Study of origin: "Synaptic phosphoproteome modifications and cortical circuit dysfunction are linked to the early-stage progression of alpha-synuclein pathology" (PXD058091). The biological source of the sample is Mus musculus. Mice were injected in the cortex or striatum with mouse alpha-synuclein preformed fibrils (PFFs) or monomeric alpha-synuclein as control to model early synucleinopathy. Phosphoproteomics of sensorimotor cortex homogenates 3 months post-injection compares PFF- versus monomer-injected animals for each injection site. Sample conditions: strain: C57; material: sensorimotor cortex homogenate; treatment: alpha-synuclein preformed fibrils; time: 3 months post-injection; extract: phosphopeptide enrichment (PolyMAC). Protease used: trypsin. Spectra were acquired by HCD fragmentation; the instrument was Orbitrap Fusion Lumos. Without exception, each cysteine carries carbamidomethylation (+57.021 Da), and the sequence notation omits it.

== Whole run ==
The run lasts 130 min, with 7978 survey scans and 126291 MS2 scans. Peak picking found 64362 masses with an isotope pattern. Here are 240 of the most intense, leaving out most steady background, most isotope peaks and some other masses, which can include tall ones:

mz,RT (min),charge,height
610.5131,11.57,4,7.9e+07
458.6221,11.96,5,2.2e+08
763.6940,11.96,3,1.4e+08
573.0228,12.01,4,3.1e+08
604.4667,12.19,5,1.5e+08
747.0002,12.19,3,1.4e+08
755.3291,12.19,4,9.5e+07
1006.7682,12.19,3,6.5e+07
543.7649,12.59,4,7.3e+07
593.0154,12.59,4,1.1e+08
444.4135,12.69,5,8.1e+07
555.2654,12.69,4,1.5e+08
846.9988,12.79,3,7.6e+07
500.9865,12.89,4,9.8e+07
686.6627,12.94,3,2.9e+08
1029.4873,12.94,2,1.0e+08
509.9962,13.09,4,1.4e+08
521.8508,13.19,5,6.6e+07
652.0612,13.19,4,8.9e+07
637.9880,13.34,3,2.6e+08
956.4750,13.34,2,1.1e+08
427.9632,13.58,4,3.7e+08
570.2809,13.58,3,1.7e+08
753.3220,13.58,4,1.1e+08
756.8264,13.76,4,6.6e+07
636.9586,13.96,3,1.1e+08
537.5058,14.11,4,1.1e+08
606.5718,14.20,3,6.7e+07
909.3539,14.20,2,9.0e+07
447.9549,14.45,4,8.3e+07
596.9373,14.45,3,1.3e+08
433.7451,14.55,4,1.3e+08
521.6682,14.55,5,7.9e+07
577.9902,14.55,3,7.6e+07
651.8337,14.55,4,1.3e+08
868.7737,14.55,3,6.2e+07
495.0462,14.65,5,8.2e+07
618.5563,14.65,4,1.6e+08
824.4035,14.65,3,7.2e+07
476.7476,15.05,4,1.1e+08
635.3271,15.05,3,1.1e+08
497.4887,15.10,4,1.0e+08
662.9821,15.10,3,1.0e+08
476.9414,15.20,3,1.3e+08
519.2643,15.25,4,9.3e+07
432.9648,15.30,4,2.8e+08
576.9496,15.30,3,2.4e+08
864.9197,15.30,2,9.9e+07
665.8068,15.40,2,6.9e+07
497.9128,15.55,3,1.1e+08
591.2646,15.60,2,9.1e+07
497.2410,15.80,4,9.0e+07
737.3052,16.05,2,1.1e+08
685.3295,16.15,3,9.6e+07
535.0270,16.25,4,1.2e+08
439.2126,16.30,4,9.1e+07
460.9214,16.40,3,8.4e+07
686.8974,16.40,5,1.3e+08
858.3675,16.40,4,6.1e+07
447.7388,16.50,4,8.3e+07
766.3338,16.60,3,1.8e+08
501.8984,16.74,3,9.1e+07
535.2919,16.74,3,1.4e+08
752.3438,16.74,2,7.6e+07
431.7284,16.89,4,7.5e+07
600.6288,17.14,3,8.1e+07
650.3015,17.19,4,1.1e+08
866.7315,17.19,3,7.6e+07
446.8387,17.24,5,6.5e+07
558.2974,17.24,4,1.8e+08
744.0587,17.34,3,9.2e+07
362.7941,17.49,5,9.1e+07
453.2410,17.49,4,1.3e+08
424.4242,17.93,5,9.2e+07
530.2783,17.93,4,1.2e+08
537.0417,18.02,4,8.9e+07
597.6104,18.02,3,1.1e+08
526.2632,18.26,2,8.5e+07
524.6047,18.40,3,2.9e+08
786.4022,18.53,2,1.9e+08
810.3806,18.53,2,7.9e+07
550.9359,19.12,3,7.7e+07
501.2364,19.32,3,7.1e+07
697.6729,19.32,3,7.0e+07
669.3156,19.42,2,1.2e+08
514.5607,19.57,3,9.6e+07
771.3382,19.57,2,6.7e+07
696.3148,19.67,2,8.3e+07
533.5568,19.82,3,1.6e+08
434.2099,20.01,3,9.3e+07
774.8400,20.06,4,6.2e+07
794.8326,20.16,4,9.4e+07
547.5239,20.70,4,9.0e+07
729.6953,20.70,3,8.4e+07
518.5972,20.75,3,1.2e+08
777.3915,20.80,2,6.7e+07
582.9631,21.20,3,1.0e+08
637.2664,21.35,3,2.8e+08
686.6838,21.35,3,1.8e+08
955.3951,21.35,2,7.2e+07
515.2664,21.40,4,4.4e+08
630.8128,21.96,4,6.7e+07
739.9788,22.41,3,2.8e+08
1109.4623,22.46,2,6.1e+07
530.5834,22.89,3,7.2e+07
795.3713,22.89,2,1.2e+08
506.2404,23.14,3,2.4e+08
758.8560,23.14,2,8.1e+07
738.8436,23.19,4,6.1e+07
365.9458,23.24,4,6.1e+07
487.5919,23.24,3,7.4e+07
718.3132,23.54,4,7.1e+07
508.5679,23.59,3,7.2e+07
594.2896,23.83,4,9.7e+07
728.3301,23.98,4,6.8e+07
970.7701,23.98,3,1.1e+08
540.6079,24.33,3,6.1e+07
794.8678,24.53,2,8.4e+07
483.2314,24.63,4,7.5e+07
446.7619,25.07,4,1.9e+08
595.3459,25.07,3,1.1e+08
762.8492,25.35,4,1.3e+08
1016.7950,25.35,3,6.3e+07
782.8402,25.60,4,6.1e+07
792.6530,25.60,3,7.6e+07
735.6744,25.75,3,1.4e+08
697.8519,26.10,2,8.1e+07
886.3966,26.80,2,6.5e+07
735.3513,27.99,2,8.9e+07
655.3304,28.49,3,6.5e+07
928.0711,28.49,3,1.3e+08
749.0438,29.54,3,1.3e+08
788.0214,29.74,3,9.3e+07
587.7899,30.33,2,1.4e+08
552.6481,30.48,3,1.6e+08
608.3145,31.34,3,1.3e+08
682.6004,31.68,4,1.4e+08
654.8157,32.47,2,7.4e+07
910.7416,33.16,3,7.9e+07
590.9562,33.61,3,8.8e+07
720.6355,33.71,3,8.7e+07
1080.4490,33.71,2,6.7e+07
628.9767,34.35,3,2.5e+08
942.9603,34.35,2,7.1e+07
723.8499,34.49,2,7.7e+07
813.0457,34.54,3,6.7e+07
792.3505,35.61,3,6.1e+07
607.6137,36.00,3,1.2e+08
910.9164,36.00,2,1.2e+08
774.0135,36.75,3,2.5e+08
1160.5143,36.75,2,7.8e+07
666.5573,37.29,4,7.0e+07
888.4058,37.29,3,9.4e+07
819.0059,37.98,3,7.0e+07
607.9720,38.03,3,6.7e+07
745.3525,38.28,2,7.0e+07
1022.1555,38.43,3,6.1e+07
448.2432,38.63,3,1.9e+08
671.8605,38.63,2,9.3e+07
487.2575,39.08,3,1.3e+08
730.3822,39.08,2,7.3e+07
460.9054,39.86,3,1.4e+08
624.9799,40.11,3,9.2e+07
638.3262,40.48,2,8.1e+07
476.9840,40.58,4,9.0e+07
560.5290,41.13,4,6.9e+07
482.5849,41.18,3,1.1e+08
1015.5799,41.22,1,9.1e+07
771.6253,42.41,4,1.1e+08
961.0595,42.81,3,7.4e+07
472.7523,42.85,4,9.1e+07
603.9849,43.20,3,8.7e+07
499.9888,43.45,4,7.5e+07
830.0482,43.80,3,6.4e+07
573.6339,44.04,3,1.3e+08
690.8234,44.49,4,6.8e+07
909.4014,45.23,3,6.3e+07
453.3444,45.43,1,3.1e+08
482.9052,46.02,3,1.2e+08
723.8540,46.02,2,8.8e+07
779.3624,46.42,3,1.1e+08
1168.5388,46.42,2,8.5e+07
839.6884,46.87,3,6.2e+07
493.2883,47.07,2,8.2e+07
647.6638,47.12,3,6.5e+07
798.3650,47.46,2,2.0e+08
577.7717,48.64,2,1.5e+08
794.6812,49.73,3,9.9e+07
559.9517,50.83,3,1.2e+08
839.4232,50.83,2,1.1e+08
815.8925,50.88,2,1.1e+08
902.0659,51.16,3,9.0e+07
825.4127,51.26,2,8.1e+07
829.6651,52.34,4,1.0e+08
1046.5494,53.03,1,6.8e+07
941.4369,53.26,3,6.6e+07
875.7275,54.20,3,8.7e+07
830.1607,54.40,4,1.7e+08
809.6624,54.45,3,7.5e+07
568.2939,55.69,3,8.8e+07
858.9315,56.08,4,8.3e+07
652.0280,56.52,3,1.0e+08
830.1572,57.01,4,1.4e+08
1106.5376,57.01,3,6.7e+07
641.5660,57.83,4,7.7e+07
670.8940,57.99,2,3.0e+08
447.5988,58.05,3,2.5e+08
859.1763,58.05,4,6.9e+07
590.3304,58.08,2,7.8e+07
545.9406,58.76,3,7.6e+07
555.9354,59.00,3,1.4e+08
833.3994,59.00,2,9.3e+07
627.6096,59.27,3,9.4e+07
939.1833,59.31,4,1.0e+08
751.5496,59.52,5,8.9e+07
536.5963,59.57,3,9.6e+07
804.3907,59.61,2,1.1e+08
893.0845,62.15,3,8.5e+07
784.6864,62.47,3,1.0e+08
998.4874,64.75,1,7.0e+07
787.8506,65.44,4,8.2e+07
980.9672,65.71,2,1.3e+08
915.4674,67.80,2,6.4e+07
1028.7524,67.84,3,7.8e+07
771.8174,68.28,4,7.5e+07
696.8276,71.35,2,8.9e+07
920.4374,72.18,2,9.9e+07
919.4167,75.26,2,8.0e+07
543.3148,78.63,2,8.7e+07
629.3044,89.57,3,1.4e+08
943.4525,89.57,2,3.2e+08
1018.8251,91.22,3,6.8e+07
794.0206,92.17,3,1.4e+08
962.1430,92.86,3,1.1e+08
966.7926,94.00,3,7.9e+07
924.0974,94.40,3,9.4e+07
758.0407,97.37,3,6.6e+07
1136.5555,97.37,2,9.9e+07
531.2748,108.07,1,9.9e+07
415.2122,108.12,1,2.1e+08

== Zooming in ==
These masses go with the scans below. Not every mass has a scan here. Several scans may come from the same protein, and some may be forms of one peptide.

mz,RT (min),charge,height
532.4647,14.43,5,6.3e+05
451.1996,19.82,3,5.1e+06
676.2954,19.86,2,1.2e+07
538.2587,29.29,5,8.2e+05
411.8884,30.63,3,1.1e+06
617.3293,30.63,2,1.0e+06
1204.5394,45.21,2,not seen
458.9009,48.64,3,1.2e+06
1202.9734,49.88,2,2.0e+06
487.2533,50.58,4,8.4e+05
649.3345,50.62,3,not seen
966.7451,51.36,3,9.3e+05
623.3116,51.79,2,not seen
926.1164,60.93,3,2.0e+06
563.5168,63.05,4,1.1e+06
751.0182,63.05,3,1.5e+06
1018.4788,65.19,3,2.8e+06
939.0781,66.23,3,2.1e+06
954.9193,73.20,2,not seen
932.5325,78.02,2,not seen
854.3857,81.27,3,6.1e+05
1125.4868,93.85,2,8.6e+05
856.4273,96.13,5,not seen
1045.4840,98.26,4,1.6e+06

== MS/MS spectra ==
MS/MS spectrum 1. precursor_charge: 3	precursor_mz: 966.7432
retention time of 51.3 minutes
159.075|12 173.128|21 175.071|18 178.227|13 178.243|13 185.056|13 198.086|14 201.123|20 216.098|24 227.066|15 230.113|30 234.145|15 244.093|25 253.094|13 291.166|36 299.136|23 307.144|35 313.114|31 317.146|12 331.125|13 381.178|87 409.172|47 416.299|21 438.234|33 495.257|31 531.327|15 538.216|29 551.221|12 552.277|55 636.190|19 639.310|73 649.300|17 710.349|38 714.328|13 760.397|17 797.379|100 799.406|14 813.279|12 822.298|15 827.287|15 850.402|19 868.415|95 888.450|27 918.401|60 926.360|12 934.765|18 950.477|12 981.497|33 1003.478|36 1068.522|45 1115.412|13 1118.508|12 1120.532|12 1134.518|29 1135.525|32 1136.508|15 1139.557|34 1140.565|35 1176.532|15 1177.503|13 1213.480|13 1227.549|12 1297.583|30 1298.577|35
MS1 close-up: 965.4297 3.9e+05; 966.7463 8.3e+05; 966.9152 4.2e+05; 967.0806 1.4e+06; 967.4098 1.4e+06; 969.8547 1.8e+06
Best candidate: DSQDTSAEQSDHDDEVASLASASGGFGSK 99%
Protein: Enhancer of mRNA-decapping protein 4 (Edc4, Q3UJB9)
Peak identities:
- SA internal, 159.075
- SL-CO internal, 173.128
- a2, 175.071
- b2-H2O, 185.056
- SQ-H2O internal, 198.086
- SL internal, 201.123
- SQ internal, 216.098
- ASA internal, 230.113
- y2, 234.145
- QD internal, 244.093
- DH internal, 253.094
- y3, 291.166
- b3-H2O, 313.114
- ASAS internal, 317.146
- b3, 331.125
- y4, 438.234
- y5, 495.257
- y6, 552.277
- y7, 639.310
- y8, 710.349
- y9, 797.379
- y10-H2O, 850.402
- y10, 868.415
- y11, 981.497
- y12, 1068.522

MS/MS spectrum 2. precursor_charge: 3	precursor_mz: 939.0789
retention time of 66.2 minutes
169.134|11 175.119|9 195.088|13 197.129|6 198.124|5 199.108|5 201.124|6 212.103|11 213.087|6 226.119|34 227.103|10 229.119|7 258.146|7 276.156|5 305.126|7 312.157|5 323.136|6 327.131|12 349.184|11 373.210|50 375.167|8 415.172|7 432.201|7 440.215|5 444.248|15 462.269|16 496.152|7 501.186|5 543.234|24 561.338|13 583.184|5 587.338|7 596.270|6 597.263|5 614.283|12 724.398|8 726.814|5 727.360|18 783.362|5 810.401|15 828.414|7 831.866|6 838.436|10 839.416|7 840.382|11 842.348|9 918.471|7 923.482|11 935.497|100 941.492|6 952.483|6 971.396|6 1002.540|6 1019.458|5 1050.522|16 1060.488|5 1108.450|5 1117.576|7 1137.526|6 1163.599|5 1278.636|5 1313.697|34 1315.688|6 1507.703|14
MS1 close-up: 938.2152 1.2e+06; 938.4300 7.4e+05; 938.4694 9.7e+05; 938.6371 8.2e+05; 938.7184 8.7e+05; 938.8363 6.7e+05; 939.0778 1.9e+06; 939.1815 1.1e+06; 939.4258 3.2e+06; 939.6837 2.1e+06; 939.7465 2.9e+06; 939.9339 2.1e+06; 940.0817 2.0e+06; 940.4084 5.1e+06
Best candidate: QS[Phospho]SMDSEGNFNPQPVDTSNITIPEK 40%; alternatively QSS[Phospho]MDSEGNFNPQPVDTSNITIPEK 35%; alternatively QSSMDS[Phospho]EGNFNPQPVDTSNITIPEK 20%
The site of the modification is ambiguous.
Protein: Ryanodine receptor 2 (Ryr2, E9Q401)
Peak identities for the first candidate:
- y2-H2O, 258.146
- y2, 276.156
- y3, 373.210
- y5, 587.338
- y9, 1002.540
- y19++, 1050.522
- y10, 1117.576
- y12, 1313.697
Probable second peptide in the scan: HGGYQPSDEHKTDLNPDNLQGGDDLDPNYVLSSR (4+), giving y1 175.119, b2 195.088, y3 349.184, b4 415.172, y4 462.269, b5 543.234, y5 561.338, y6 724.398, b8 842.348, y8 935.497, b10 1108.450, y11 1278.636, y14 1507.703

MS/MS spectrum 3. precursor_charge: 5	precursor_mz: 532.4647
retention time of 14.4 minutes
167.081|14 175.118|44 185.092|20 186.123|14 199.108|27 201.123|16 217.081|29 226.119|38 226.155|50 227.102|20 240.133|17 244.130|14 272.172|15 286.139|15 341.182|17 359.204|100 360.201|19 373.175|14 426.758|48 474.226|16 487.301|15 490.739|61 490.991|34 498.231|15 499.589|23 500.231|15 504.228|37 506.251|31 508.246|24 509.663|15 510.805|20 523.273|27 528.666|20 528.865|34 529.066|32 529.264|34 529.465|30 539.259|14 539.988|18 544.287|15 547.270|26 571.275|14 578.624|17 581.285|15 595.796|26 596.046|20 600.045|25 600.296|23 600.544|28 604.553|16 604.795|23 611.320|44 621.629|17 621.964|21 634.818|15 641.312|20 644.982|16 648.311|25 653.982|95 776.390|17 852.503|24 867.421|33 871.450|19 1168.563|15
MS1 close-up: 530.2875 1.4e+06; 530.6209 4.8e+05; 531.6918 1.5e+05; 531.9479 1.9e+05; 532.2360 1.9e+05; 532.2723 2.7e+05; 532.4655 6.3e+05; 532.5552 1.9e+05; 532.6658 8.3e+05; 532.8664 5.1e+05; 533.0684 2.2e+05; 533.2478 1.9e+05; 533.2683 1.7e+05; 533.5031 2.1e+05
Best candidate: DKETPKPEFNNHKDYAQEKPSR 99%
Protein: Ryanodine receptor 2 (Ryr2, E9Q401)
Peak identities:
- y1, 175.118
- b2-H2O, 226.119
- b2-NH3, 227.102
- b2, 244.130
- b5++, 286.139
- b6-H2O++, 341.182
- y3, 359.204
- b3, 373.175
- b4, 474.226
- y4, 487.301
- prec-H2O^5, 528.865
- prec-NH3^5, 529.066
- prec-NH3^5 iso1, 529.264
- prec-NH3^5 iso2, 529.465
- y9++, 547.270
- b5, 571.275
- y14+++, 578.624
- y10++, 611.320
- y15+++, 621.629
- y15+++ iso1, 621.964
- y16+++, 653.982
- y14++, 867.421
- b10-H2O, 1168.563

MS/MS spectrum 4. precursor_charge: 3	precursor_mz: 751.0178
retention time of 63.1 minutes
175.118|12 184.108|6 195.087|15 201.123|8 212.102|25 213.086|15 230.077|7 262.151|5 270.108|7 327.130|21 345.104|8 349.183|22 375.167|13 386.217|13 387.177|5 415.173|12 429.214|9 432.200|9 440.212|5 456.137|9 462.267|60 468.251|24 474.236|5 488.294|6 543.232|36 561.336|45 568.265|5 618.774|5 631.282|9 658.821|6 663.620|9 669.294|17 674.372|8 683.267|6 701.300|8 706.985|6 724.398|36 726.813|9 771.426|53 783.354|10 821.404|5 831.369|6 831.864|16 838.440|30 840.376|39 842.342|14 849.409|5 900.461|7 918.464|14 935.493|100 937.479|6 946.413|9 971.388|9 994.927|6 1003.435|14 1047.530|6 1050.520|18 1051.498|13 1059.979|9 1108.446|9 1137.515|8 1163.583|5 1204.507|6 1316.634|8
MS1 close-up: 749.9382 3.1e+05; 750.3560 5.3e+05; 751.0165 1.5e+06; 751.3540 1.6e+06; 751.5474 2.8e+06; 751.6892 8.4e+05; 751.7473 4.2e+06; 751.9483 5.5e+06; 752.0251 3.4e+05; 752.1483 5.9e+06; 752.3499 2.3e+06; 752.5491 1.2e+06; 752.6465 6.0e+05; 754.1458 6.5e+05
Best candidate: DKDENSFVGPDFEPWANKR 90%
Protein: VPS35 endosomal protein-sorting factor-like (Vps35l, Q8BWQ6)
Peak identities:
- y1, 175.118
- y6++, 386.217
- y4, 488.294
- y11++, 658.821
- y5, 674.372
- y6, 771.426
- y7, 900.461
- y8, 1047.530
- b11, 1204.507
- y11, 1316.634
Probable second peptide in the scan: HGGYQPSDEHKTDLNPDNLQGGDDLDPNYVLSSR (5+), giving b2 195.087, y2 262.151, y3 349.183, b4 415.173, y4 462.267, b5 543.232, y5 561.336, y6 724.398, y7 838.440, b8 842.342, y8 935.493, b9 971.388, y9 1050.520, b10 1108.446

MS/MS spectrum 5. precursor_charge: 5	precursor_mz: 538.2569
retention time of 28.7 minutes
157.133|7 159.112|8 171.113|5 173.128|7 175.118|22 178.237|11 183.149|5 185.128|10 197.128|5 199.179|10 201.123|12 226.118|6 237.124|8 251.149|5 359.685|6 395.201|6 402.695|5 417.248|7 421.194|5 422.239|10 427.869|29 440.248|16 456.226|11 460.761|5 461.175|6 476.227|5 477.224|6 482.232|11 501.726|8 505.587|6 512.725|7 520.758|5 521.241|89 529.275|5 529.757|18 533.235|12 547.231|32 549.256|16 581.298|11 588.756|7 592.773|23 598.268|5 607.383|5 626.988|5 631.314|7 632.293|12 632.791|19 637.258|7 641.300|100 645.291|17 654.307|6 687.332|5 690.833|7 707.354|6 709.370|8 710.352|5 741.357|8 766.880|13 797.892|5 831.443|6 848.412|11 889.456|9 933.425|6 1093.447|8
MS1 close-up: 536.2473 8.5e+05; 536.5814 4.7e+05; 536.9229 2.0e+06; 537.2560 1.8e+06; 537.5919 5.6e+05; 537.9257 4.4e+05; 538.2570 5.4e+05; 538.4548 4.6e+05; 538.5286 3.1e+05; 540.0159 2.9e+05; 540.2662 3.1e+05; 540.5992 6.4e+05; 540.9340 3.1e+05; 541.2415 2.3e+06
Best candidate: LLHGHMDECLTVPSGEHGEEQRR 90%
Protein: Ryanodine receptor 2 (Ryr2, E9Q401)
Peak identities:
- TV-CO internal, 173.128
- y1, 175.118
- VP internal, 197.128
- a2, 199.179
- TV internal, 201.123
- LH internal, 251.149
- b7++, 402.695
- y11+++, 427.869
- y7++, 456.226
- b9++, 547.231
- y9++, 549.256
- y10++, 592.773
- y11-H2O++, 632.293
- y11-NH3++, 632.791
- y11++, 641.300
- b11-H2O++, 645.291
- y12++, 690.833
- y13++, 741.357
- y14++, 797.892
- b8, 933.425
- b9, 1093.447

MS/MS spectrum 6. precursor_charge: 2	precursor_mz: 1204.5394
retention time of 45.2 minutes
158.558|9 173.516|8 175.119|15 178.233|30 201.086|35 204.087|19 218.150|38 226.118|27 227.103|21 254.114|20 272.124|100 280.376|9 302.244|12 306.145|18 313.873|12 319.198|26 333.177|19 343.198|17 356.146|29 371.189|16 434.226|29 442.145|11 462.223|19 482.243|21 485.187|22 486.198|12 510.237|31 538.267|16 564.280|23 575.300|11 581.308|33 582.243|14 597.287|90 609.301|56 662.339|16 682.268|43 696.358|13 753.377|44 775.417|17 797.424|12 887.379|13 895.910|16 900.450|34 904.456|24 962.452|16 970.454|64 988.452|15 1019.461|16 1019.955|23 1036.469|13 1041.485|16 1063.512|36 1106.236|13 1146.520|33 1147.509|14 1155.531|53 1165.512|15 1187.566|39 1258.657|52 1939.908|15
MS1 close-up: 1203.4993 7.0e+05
Best candidate: EAAVPEEEGGT[Phospho]PEKEISIEDAK 99%
Protein: Ryanodine receptor 2 (Ryr2, E9Q401)
Peak identities:
- b2, 201.086
- y2, 218.150
- b3-H2O, 254.114
- b3, 272.124
- y3, 333.177
- a4, 343.198
- PEE internal, 356.146
- b4, 371.189
- y4, 462.223
- PEEE internal, 485.187
- y5, 575.300
- b6, 597.287
- y6, 662.339
- y7, 775.417
- y8, 904.456
- y18-H3PO4++, 970.454
- y18++, 1019.461
- y18++ iso1, 1019.955
- prec-H3PO4++, 1155.531
- y11, 1258.657
- y18-H3PO4, 1939.908

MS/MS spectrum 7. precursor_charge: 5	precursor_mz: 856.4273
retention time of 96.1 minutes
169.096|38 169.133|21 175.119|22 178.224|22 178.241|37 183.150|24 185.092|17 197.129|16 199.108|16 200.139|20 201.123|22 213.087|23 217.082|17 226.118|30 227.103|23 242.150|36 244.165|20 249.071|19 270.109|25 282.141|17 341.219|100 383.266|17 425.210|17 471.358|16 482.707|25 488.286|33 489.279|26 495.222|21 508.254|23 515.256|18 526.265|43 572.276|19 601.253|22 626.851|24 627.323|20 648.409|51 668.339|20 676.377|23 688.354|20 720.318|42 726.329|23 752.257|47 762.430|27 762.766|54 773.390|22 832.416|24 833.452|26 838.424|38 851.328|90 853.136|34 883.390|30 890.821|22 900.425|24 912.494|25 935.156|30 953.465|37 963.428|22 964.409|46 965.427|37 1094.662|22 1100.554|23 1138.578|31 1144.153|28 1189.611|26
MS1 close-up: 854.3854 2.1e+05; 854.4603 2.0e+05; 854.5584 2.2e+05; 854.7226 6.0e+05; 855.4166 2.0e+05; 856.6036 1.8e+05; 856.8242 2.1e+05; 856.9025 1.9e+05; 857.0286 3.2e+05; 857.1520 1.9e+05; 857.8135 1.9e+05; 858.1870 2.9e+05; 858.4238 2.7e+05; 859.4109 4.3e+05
Best candidate: DPCSYEVLQASDIMDGPDPGAPVKLPCLPVKLS[Phospho]PPLPPK 50%; alternatively DPCSYEVLQAS[Phospho]DIMDGPDPGAPVKLPCLPVKLSPPLPPK 10%
The site of the modification is ambiguous.
Protein: Phosphatase and actin regulator 1 (Phactr1, Q2M3X8), if the peptide is right
Peak identities for the first candidate:
- a2, 185.092
- b2, 213.087
- PGA internal, 226.118
- y2, 244.165
- DGP internal, 270.109
- y3, 341.219
- VKLS[Phospho] internal, 508.254
- y6, 648.409
- b6, 752.257
- y21+++, 762.430
- y21+++ iso1, 762.766
- b7, 851.328
- b8, 964.409

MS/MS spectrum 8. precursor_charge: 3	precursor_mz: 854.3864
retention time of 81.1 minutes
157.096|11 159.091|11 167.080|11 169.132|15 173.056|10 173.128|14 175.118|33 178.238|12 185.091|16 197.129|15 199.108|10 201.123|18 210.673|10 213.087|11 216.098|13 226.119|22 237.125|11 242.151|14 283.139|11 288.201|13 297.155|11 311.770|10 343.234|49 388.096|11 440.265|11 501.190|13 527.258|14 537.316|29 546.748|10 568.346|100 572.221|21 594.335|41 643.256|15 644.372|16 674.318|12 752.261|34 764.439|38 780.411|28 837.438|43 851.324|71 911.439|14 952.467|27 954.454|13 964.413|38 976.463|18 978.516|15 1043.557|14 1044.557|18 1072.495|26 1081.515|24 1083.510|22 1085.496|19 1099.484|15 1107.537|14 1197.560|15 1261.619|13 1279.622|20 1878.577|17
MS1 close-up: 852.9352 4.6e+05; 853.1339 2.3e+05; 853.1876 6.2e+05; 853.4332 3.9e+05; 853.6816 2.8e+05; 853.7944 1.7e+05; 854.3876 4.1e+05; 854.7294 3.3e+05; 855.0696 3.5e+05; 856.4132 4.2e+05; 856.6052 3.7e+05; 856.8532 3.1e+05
Best candidate: DPCSYEVLQASDIMDGPDPGAPVK 90%
Protein: Phosphatase and actin regulator 1 (Phactr1, Q2M3X8)
Peak identities:
- a2, 185.091
- b2, 213.087
- PGA internal, 226.119
- y3, 343.234
- y6, 568.346
- b6, 752.261
- y8, 780.411
- y9, 837.438
- b7, 851.324
- y10, 952.467
- b8, 964.413
- y11, 1083.510

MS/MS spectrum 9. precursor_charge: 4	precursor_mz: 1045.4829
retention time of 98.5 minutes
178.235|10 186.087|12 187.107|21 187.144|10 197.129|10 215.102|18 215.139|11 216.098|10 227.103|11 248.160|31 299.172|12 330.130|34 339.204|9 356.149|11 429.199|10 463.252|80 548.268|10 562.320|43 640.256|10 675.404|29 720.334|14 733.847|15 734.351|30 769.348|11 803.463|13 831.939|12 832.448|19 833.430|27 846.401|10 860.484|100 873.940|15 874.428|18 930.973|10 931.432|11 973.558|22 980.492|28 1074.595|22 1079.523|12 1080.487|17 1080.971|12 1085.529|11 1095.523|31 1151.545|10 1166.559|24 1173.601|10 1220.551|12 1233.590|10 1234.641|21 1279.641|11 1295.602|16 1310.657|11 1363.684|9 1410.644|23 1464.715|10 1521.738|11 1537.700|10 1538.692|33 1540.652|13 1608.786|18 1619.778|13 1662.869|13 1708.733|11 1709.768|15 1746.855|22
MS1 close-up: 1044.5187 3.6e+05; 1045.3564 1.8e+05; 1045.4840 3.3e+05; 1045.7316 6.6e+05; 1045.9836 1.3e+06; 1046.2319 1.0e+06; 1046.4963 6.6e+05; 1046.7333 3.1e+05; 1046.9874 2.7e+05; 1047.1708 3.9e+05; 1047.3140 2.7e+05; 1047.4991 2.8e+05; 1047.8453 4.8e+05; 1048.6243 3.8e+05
Best candidate: QPLQFHVFDAEDGATS[Phospho]PSSDTFLGSTECTLGQIVSQTK 55%; alternatively QPLQFHVFDAEDGATSPS[Phospho]SDTFLGSTECTLGQIVSQTK 10%; alternatively QPLQFHVFDAEDGATSPSS[Phospho]DTFLGSTECTLGQIVSQTK 10%; alternatively QPLQFHVFDAEDGATSPSSDT[Phospho]FLGSTECTLGQIVSQTK 5%
The site of the modification is ambiguous.
Protein: Copine-6 (Cpne6, Q9Z140)
Peak identities for the first candidate:
- GQ internal, 186.087
- VS internal, 187.107
- TL-CO internal, 187.144
- TL-H2O internal, 197.129
- TL internal, 215.139
- SQ internal, 216.098
- y2, 248.160
- LGQ internal, 299.172
- b3, 339.204
- y4, 463.252
- b9-NH3++, 548.268
- y5, 562.320
- y6, 675.404
- b13-H2O++, 733.847
- b6-NH3, 734.351
- b14-H2O++, 769.348
- y7, 803.463
- b7-H2O, 832.448
- b7-NH3, 833.430
- y8, 860.484
- y9, 973.558
- b8-NH3, 980.492
- b9-NH3, 1095.523
- b10-NH3, 1166.559
- y11, 1234.641
- b11-NH3, 1295.602
- y12, 1363.684
- b12-NH3, 1410.644
- y13, 1464.715
- b14-H2O, 1537.700
- b14-NH3, 1538.692
- y15, 1608.786

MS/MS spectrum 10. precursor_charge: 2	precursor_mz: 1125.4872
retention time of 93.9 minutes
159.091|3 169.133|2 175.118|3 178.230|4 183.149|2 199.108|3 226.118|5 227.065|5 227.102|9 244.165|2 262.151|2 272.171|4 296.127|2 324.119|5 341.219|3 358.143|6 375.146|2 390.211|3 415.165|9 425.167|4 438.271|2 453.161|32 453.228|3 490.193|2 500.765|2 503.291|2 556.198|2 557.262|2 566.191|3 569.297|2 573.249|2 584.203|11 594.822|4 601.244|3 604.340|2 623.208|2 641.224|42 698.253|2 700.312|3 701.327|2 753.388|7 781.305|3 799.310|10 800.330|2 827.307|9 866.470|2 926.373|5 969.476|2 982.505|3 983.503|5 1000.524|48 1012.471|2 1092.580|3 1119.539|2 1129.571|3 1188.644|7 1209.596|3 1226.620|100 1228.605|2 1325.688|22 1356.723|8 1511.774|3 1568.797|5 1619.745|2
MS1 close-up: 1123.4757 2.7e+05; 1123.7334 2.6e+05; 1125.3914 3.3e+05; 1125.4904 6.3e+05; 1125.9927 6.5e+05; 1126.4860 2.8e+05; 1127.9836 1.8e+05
Best candidate: [Acetyl]-S[Phospho]DPEMGWVPEPPAMTLGASR 99%
Protein: Copine-6 (Cpne6, Q9Z140)
Peak identities:
- imm. W, 159.091
- y1, 175.118
- PE-CO internal, 199.108
- b2-H3PO4, 227.065
- PE internal, 227.102
- y2, 262.151
- b3-H3PO4, 324.119
- PEM internal, 358.143
- MGW internal, 375.146
- y4, 390.211
- PEMG internal, 415.165
- b4-H3PO4, 453.161
- y10++, 500.765
- y5, 503.291
- b5-H3PO4, 584.203
- PEMGW internal, 601.244
- y6, 604.340
- b6-H3PO4, 641.224
- PEMGWV internal, 700.312
- b7-H3PO4, 827.307
- b8-H3PO4, 926.373
- y10-H2O, 982.505
- y10-NH3, 983.503
- y10, 1000.524
- y19-NH3++, 1012.471
- y11, 1129.571
- y12-NH3, 1209.596
- y12, 1226.620
- y13, 1325.688
- y14, 1511.774
- y15, 1568.797

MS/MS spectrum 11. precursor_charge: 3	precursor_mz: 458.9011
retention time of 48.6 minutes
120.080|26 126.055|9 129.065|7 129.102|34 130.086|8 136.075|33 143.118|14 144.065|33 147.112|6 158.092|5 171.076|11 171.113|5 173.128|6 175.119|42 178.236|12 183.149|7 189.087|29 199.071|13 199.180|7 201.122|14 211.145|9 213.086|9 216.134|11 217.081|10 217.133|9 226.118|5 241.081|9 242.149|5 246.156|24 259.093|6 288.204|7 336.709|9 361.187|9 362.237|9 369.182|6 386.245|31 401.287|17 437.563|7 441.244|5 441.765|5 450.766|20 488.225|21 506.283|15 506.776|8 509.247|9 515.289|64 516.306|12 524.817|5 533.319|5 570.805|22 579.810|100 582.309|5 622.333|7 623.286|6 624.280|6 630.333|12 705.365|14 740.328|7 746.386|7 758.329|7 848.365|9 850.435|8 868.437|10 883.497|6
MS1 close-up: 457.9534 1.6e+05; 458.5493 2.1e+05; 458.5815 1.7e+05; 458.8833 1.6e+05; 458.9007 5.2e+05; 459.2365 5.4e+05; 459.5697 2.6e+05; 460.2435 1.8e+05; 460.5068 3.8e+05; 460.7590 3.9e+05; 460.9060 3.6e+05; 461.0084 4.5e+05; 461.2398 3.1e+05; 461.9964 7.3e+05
Best candidate: DTEEEVRDIIR 99%
Protein: Ryanodine receptor 2 (Ryr2, E9Q401)
Peak identities:
- y1-NH3, 158.092
- y1, 175.119
- a2, 189.087
- b2-H2O, 199.071
- b2, 217.081
- EE-H2O internal, 241.081
- EE internal, 259.093
- y2, 288.204
- y5++, 336.709
- y6++, 386.245
- y3, 401.287
- y7-H2O++, 441.765
- y7++, 450.766
- y8-H2O++, 506.283
- y8-NH3++, 506.776
- y8++, 515.289
- y9-H2O++, 570.805
- y9++, 579.810
- y10++, 630.333
- y7-NH3, 883.497

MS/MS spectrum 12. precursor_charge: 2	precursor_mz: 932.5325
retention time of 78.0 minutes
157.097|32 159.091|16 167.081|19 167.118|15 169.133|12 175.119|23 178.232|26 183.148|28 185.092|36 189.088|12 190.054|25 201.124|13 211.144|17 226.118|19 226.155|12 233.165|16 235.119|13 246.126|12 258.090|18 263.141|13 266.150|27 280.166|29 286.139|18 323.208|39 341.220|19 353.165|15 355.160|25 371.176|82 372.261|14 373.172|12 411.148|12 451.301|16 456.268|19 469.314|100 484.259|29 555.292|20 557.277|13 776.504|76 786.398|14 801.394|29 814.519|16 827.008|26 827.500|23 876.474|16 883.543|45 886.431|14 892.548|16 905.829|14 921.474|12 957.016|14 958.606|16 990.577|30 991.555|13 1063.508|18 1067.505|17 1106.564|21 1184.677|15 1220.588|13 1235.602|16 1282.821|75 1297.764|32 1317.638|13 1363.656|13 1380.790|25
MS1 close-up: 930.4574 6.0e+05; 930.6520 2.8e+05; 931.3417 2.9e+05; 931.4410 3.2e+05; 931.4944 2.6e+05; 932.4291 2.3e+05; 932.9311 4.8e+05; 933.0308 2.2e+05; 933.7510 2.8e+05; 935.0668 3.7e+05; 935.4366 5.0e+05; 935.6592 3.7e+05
Best candidate: LPCLPVKLS[Phospho]PPLPPKK 99%
Protein: Phosphatase and actin regulator 1 (Phactr1, Q2M3X8)
Peak identities:
- a2, 183.148
- b2, 211.144
- PK internal, 226.155
- PC internal, 258.090
- PPK internal, 323.208
- b3-H2O, 353.165
- b3, 371.176
- y3, 372.261
- y4-H2O, 451.301
- a4, 456.268
- y4, 469.314
- b4, 484.259
- y7, 776.504
- y15-H3PO4++, 827.008
- prec-H3PO4++, 883.543
- y9-H3PO4, 958.606
- b9-H3PO4, 990.577
- y10, 1184.677
- y12-H3PO4, 1282.821
- b12-H3PO4, 1297.764

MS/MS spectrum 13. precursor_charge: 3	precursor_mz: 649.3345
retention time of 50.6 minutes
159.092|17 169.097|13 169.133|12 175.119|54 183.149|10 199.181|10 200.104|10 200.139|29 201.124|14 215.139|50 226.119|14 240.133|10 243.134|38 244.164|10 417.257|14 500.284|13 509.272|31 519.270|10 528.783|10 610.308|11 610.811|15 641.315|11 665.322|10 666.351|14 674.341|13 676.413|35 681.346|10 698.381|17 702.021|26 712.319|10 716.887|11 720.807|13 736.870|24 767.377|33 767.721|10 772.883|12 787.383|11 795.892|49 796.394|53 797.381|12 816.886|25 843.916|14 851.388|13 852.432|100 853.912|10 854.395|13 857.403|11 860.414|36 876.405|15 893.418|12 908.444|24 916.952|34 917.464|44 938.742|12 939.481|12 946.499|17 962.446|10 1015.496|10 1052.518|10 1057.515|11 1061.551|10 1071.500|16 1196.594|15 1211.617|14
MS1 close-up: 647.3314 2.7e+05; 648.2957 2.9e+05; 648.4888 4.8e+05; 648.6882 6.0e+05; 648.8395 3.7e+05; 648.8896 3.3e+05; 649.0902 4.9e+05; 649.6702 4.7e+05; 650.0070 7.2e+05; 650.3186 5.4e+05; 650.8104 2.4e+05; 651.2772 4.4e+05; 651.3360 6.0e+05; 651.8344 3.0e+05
Best candidate: IELGWQYGPVRDDNKR 99%
Protein: Ryanodine receptor 2 (Ryr2, E9Q401)
Peak identities:
- imm. W, 159.092
- y1, 175.119
- a2, 215.139
- b2, 243.134
- y3, 417.257
- y9++, 528.783
- y10++, 610.308
- y10++ iso1, 610.811
- y11++, 674.341
- y12++, 767.377
- y13-NH3++, 787.383
- y13++, 795.892
- y13++ iso1, 796.394
- y14-NH3++, 843.916
- y14++, 852.432
- y15-NH3++, 908.444
- y15++, 916.952

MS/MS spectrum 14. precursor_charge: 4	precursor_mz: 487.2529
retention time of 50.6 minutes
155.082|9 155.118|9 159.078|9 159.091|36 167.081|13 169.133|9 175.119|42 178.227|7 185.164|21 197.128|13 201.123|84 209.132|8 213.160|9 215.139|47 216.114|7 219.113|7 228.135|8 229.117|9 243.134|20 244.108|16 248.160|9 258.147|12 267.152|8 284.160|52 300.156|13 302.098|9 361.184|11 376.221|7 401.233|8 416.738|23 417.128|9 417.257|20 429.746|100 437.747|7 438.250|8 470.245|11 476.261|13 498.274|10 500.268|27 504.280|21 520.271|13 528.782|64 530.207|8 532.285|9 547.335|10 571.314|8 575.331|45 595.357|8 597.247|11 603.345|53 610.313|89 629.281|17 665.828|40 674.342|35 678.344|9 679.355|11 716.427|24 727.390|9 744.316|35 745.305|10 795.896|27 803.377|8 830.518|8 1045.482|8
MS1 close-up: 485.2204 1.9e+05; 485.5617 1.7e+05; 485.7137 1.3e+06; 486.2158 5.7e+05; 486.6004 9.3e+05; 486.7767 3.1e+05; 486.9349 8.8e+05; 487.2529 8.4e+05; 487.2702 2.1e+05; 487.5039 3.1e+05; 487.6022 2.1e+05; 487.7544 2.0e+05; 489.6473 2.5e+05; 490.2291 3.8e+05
The same neutral mass as scan 13, in a different charge state and at about the same time. Shared peaks include that scan's b2, y1, y3, y9++, y10++, y11++ and y13++.
Best candidate: IELGWQYGPVRDDNKR 99%
Protein: Ryanodine receptor 2 (Ryr2, E9Q401)
Peak identities:
- imm. W, 159.091
- y1, 175.119
- y3++, 209.132
- a2, 215.139
- b2, 243.134
- ELG internal, 300.156
- y3, 417.257
- y8++, 500.268
- y9-NH3++, 520.271
- y9++, 528.782
- y4, 532.285
- y10++, 610.313
- y11-NH3++, 665.828
- y11++, 674.342
- y13++, 795.896
Probable second peptide in the scan: VLDDGELLVQQTK (3+), giving b2 213.160, y2 248.160, y3 376.221, y4 504.280, y5 603.345, b6 629.281, y6 716.427

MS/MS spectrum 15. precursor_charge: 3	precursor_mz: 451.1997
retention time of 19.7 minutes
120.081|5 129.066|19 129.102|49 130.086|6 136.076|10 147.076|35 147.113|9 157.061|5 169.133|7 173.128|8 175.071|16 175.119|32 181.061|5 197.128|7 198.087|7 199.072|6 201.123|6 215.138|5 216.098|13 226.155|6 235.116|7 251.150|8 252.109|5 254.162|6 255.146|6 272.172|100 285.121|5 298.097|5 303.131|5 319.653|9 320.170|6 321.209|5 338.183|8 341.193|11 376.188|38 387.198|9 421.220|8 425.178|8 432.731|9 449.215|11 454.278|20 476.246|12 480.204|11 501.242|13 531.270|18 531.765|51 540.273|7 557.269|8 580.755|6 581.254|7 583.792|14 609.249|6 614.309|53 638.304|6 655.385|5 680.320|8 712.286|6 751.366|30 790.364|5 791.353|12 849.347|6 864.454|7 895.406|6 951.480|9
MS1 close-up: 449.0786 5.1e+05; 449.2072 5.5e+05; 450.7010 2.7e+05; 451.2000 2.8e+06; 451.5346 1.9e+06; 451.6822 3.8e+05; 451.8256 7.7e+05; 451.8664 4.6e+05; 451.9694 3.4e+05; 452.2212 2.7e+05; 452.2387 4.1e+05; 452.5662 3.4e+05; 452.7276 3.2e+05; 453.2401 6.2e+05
Best candidate: SSQSLHCLS[Phospho]PR 99%
Protein: Copine-6 (Cpne6, Q9Z140)
Peak identities:
- a2, 147.076
- b2-H2O, 157.061
- SL-CO internal, 173.128
- b2, 175.071
- y1, 175.119
- SQ-H2O internal, 198.087
- SL internal, 201.123
- SQ internal, 216.098
- LH internal, 251.150
- y2-H2O, 254.162
- y2-NH3, 255.146
- y2, 272.172
- b3-H2O, 285.121
- HC internal, 298.097
- b3, 303.131
- SLH-H2O internal, 320.170
- SLH internal, 338.183
- y3-H3PO4, 341.193
- y6-H3PO4++, 376.188
- y6++, 425.178
- y7-H3PO4++, 432.731
- y4-H3PO4, 454.278
- y8-H3PO4++, 476.246
- y9-H3PO4++, 540.273
- y9-NH3++, 580.755
- y9-NH3++ iso1, 581.254
- y10-H3PO4++, 583.792
- y5-H3PO4, 614.309
- y5, 712.286
- y6-H3PO4, 751.366
- y6, 849.347
- y7-H3PO4, 864.454
- b8-H2O, 895.406
- y8-H3PO4, 951.480

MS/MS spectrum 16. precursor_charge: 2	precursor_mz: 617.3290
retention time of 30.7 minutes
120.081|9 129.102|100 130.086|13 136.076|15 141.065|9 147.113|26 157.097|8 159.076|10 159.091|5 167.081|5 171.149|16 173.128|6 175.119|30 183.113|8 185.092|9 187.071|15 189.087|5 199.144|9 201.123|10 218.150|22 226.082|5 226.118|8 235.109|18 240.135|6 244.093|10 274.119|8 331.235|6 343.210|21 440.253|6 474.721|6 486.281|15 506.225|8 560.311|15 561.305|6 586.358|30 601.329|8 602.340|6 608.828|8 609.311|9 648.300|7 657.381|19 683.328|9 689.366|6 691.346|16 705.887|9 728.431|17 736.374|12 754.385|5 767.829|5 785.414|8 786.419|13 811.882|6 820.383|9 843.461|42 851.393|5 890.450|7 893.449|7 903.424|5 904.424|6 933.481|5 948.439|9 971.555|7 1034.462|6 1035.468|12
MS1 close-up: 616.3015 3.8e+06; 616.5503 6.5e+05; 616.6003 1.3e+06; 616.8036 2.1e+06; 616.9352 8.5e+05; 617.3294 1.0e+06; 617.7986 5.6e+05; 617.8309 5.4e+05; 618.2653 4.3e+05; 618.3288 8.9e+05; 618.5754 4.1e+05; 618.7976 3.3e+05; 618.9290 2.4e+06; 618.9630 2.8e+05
Best candidate: DFKDAAPSALAK 99%
Protein: Copine-6 (Cpne6, Q9Z140)
Peak identities:
- imm. F, 120.081
- y1-H2O, 129.102
- y1-NH3, 130.086
- y1, 147.113
- y2-NH3, 201.123
- y2, 218.150
- a2, 235.109
- AAP internal, 240.135
- y3, 331.235
- PSALA internal, 440.253
- y10++, 486.281
- b4, 506.225
- y6, 586.358
- b6, 648.300
- y8, 728.431
- y9, 843.461
- b9, 903.424
- b9 iso1, 904.424
- y10, 971.555

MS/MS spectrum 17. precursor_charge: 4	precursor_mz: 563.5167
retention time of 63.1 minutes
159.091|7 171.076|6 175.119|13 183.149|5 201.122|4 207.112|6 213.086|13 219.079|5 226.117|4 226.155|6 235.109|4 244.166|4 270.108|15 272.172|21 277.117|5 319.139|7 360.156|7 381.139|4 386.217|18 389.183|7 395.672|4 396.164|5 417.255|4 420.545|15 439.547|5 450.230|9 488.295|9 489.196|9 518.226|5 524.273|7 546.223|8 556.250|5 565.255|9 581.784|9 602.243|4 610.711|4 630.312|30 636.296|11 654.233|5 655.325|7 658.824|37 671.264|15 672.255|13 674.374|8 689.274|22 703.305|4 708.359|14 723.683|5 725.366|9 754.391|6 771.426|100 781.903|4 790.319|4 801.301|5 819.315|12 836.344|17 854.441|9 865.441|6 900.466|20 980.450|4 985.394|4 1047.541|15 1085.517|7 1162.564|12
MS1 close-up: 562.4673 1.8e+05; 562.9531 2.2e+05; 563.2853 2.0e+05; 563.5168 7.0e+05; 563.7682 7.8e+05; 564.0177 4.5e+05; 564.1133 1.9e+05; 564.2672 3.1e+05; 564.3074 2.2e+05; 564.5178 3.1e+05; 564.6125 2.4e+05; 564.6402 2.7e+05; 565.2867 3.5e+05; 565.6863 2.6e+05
Same neutral mass as scan 4, in a different charge state and at about the same time. The peaks in common include scan 4's y1, y4, y5, y6, y6++, y7, y8 and y11++.
Best candidate: DKDENSFVGPDFEPWANKR 99%
Protein: VPS35 endosomal protein-sorting factor-like (Vps35l, Q8BWQ6)
Peak identities:
- imm. W, 159.091
- b3-H2O++, 171.076
- y1, 175.119
- SF-CO internal, 207.112
- PD internal, 213.086
- b2-H2O, 226.117
- SF internal, 235.109
- GPD internal, 270.108
- FE internal, 277.117
- PDF internal, 360.156
- y6++, 386.217
- y3, 417.255
- y10+++, 420.545
- y11+++, 439.547
- y4, 488.295
- PDFE internal, 489.196
- y8++, 524.273
- y9++, 581.784
- b5, 602.243
- y10++, 630.312
- y11++, 658.824
- b6-H2O, 671.264
- b6-NH3, 672.255
- y5, 674.374
- b6, 689.274
- y12++, 708.359
- y6, 771.426
- b7-NH3, 819.315
- b7, 836.344
- y7, 900.466
- y8, 1047.541
- y9, 1162.564

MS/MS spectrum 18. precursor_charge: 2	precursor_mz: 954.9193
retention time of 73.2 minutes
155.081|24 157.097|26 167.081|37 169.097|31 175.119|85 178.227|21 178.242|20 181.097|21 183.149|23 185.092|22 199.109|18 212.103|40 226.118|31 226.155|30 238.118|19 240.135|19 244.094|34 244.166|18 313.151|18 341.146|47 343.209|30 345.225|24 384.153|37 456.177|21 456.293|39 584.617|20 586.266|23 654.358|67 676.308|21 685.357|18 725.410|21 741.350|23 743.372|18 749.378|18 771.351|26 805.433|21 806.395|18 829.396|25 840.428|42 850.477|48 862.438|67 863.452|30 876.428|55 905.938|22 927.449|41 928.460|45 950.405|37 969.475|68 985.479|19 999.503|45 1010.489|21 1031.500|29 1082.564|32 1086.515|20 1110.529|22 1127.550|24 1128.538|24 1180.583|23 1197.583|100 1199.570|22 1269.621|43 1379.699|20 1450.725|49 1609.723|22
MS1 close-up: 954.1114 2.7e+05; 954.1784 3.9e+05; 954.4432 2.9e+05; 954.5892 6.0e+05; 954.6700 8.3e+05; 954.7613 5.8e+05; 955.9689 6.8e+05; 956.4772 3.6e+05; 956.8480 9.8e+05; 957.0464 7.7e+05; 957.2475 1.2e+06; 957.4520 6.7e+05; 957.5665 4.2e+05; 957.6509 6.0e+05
Best candidate: [Acetyl]-ASCAS[Phospho]IDIEDATQHLR 70%
Protein: Enhancer of mRNA-decapping protein 4 (Edc4, Q3UJB9), if the peptide is right
Peak identities:
- y1, 175.119
- y5, 654.358
- y6, 725.410
- y7, 840.428
- prec-H3PO4++, 905.938
- y8, 969.475
- y9, 1082.564
- y10, 1197.583
- y12-H3PO4, 1379.699
- y13-H3PO4, 1450.725

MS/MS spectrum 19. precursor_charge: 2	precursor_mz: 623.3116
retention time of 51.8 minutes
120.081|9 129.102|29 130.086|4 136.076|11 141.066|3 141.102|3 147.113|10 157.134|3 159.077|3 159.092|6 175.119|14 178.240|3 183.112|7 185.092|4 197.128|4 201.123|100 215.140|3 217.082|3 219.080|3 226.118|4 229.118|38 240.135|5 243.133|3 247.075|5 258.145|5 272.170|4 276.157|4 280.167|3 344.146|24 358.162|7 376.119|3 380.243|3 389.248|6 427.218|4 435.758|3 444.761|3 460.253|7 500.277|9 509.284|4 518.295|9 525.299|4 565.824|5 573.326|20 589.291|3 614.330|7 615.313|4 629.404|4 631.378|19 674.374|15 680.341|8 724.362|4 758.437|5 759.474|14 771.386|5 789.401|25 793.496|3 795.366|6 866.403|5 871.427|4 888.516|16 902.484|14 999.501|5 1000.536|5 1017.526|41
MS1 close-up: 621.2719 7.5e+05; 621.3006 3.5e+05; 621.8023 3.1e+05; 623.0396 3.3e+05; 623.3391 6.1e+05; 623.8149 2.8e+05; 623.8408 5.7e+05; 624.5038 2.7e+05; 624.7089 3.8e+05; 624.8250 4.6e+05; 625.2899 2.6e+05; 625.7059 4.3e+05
Best candidate: DLDLDTPSIEK 90%
Protein: Ryanodine receptor 2 (Ryr2, E9Q401)
Peak identities:
- y1-H2O, 129.102
- y1-NH3, 130.086
- y1, 147.113
- PS internal, 185.092
- a2, 201.123
- IE-CO internal, 215.140
- DT internal, 217.082
- b2, 229.118
- IE internal, 243.133
- y2-H2O, 258.145
- y2, 276.157
- b3, 344.146
- LDTP internal, 427.218
- y5, 573.326
- y6, 674.374
- y7-H2O, 771.386
- y7, 789.401
- y8, 902.484
- y9-H2O, 999.501
Probable second peptide in the scan: DLEEKLETLR (2+), giving y1 175.119, b3 358.162, y4 518.295, y5 631.378, y6 759.474, y7 888.516

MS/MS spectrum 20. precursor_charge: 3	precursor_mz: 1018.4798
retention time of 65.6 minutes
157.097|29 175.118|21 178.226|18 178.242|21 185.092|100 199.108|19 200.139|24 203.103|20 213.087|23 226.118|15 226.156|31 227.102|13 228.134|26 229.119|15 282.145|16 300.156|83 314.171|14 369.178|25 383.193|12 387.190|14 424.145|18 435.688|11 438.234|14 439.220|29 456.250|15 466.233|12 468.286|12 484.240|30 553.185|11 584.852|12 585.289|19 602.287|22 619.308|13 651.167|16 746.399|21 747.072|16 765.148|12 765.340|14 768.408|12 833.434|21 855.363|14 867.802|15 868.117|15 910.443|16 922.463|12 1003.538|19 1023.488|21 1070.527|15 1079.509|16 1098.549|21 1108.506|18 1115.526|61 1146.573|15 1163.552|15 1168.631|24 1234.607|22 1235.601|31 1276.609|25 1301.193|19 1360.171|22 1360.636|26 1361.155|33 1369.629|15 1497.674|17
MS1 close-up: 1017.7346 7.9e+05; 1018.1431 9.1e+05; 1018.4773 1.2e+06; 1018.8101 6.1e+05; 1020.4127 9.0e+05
Best candidate: QVVEYYASQGIS[Phospho]PGAPRPSTPAMTPSPSP via the M+1 peak 50%; alternatively QVVEYYASQGISPGAPRPST[Phospho]PAMTPSPSP via the M+1 peak 20%; alternatively QVVEYYAS[Phospho]QGISPGAPRPSTPAMTPSPSP via the M+1 peak 10%; alternatively QVVEYYASQGISPGAPRPS[Phospho]TPAMTPSPSP via the M+1 peak 5%
The site of the modification is ambiguous.
Protein: Copine-6 (Cpne6, Q9Z140)
Peak identities for the first candidate:
- y2-H2O, 185.092
- a2, 200.139
- y2, 203.103
- PGA internal, 226.118
- b2, 228.134
- y3-H2O, 282.145
- y3, 300.156
- y4-H2O, 369.178
- PSTP internal, 383.193
- y4, 387.190
- b4-H2O, 438.234
- b4-NH3, 439.220
- b4, 456.250
- y5-H2O, 466.233
- y5, 484.240
- y6, 585.289
- b5-NH3, 602.287
- b5, 619.308
- b6-NH3, 765.340

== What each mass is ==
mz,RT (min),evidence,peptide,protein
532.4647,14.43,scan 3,DKETPKPEFNNHKDYAQEKPSR,Ryr2
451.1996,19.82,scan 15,SSQSLHCLS[Phospho]PR,Cpne6
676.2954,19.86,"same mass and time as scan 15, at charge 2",SSQSLHCLS[Phospho]PR,Cpne6
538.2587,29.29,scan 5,LLHGHMDECLTVPSGEHGEEQRR,Ryr2
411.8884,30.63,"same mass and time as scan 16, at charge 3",DFKDAAPSALAK,Cpne6
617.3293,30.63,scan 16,DFKDAAPSALAK,Cpne6
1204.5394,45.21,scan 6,EAAVPEEEGGT[Phospho]PEKEISIEDAK,Ryr2
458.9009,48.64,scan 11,DTEEEVRDIIR,Ryr2
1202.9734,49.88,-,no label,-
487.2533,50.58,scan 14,IELGWQYGPVRDDNKR,Ryr2
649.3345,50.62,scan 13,IELGWQYGPVRDDNKR,Ryr2
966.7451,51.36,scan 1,DSQDTSAEQSDHDDEVASLASASGGFGSK,Edc4
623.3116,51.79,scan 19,DLDLDTPSIEK,Ryr2
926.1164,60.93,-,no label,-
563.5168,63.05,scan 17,DKDENSFVGPDFEPWANKR,Vps35l
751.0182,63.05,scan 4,DKDENSFVGPDFEPWANKR,Vps35l
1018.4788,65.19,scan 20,QVVEYYASQGIS[Phospho]PGAPRPSTPAMTPSPSP via the M+1 peak (site uncertain),Cpne6
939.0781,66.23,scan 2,QS[Phospho]SMDSEGNFNPQPVDTSNITIPEK (site uncertain),Ryr2
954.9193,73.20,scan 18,[Acetyl]-ASCAS[Phospho]IDIEDATQHLR (uncertain),"Edc4, if the peptide is right"
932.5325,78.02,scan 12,LPCLPVKLS[Phospho]PPLPPKK,Phactr1
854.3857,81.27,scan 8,DPCSYEVLQASDIMDGPDPGAPVK,Phactr1
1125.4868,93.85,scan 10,[Acetyl]-S[Phospho]DPEMGWVPEPPAMTLGASR,Cpne6
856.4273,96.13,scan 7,DPCSYEVLQASDIMDGPDPGAPVKLPCLPVKLS[Phospho]PPLPPK (uncertain),"Phactr1, if the peptide is right"
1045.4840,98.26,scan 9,QPLQFHVFDAEDGATS[Phospho]PSSDTFLGSTECTLGQIVSQTK (site uncertain),Cpne6

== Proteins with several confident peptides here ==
- Scans 2, 3, 5, 6, 11, 13, 14 and 19: 7 peptides of Ryanodine receptor 2 (Ryr2, E9Q401). These scans cover residues 236-258, 898-913, 1362-1383, 1854-1875, 2691-2715, 2908-2918 and 3499-3509 of its 4966 residues.
- Scans 8 and 12: 2 peptides of Phosphatase and actin regulator 1 (Phactr1, Q2M3X8). These scans cover residues 205-244 of its 580 residues. Scan 7 may belong here too.
- Scans 9, 10, 15, 16 and 20: 5 peptides of Copine-6 (Cpne6, Q9Z140). These scans cover residues 2-21, 85-122, 322-332, 509-520 and 529-557 of its 557 residues.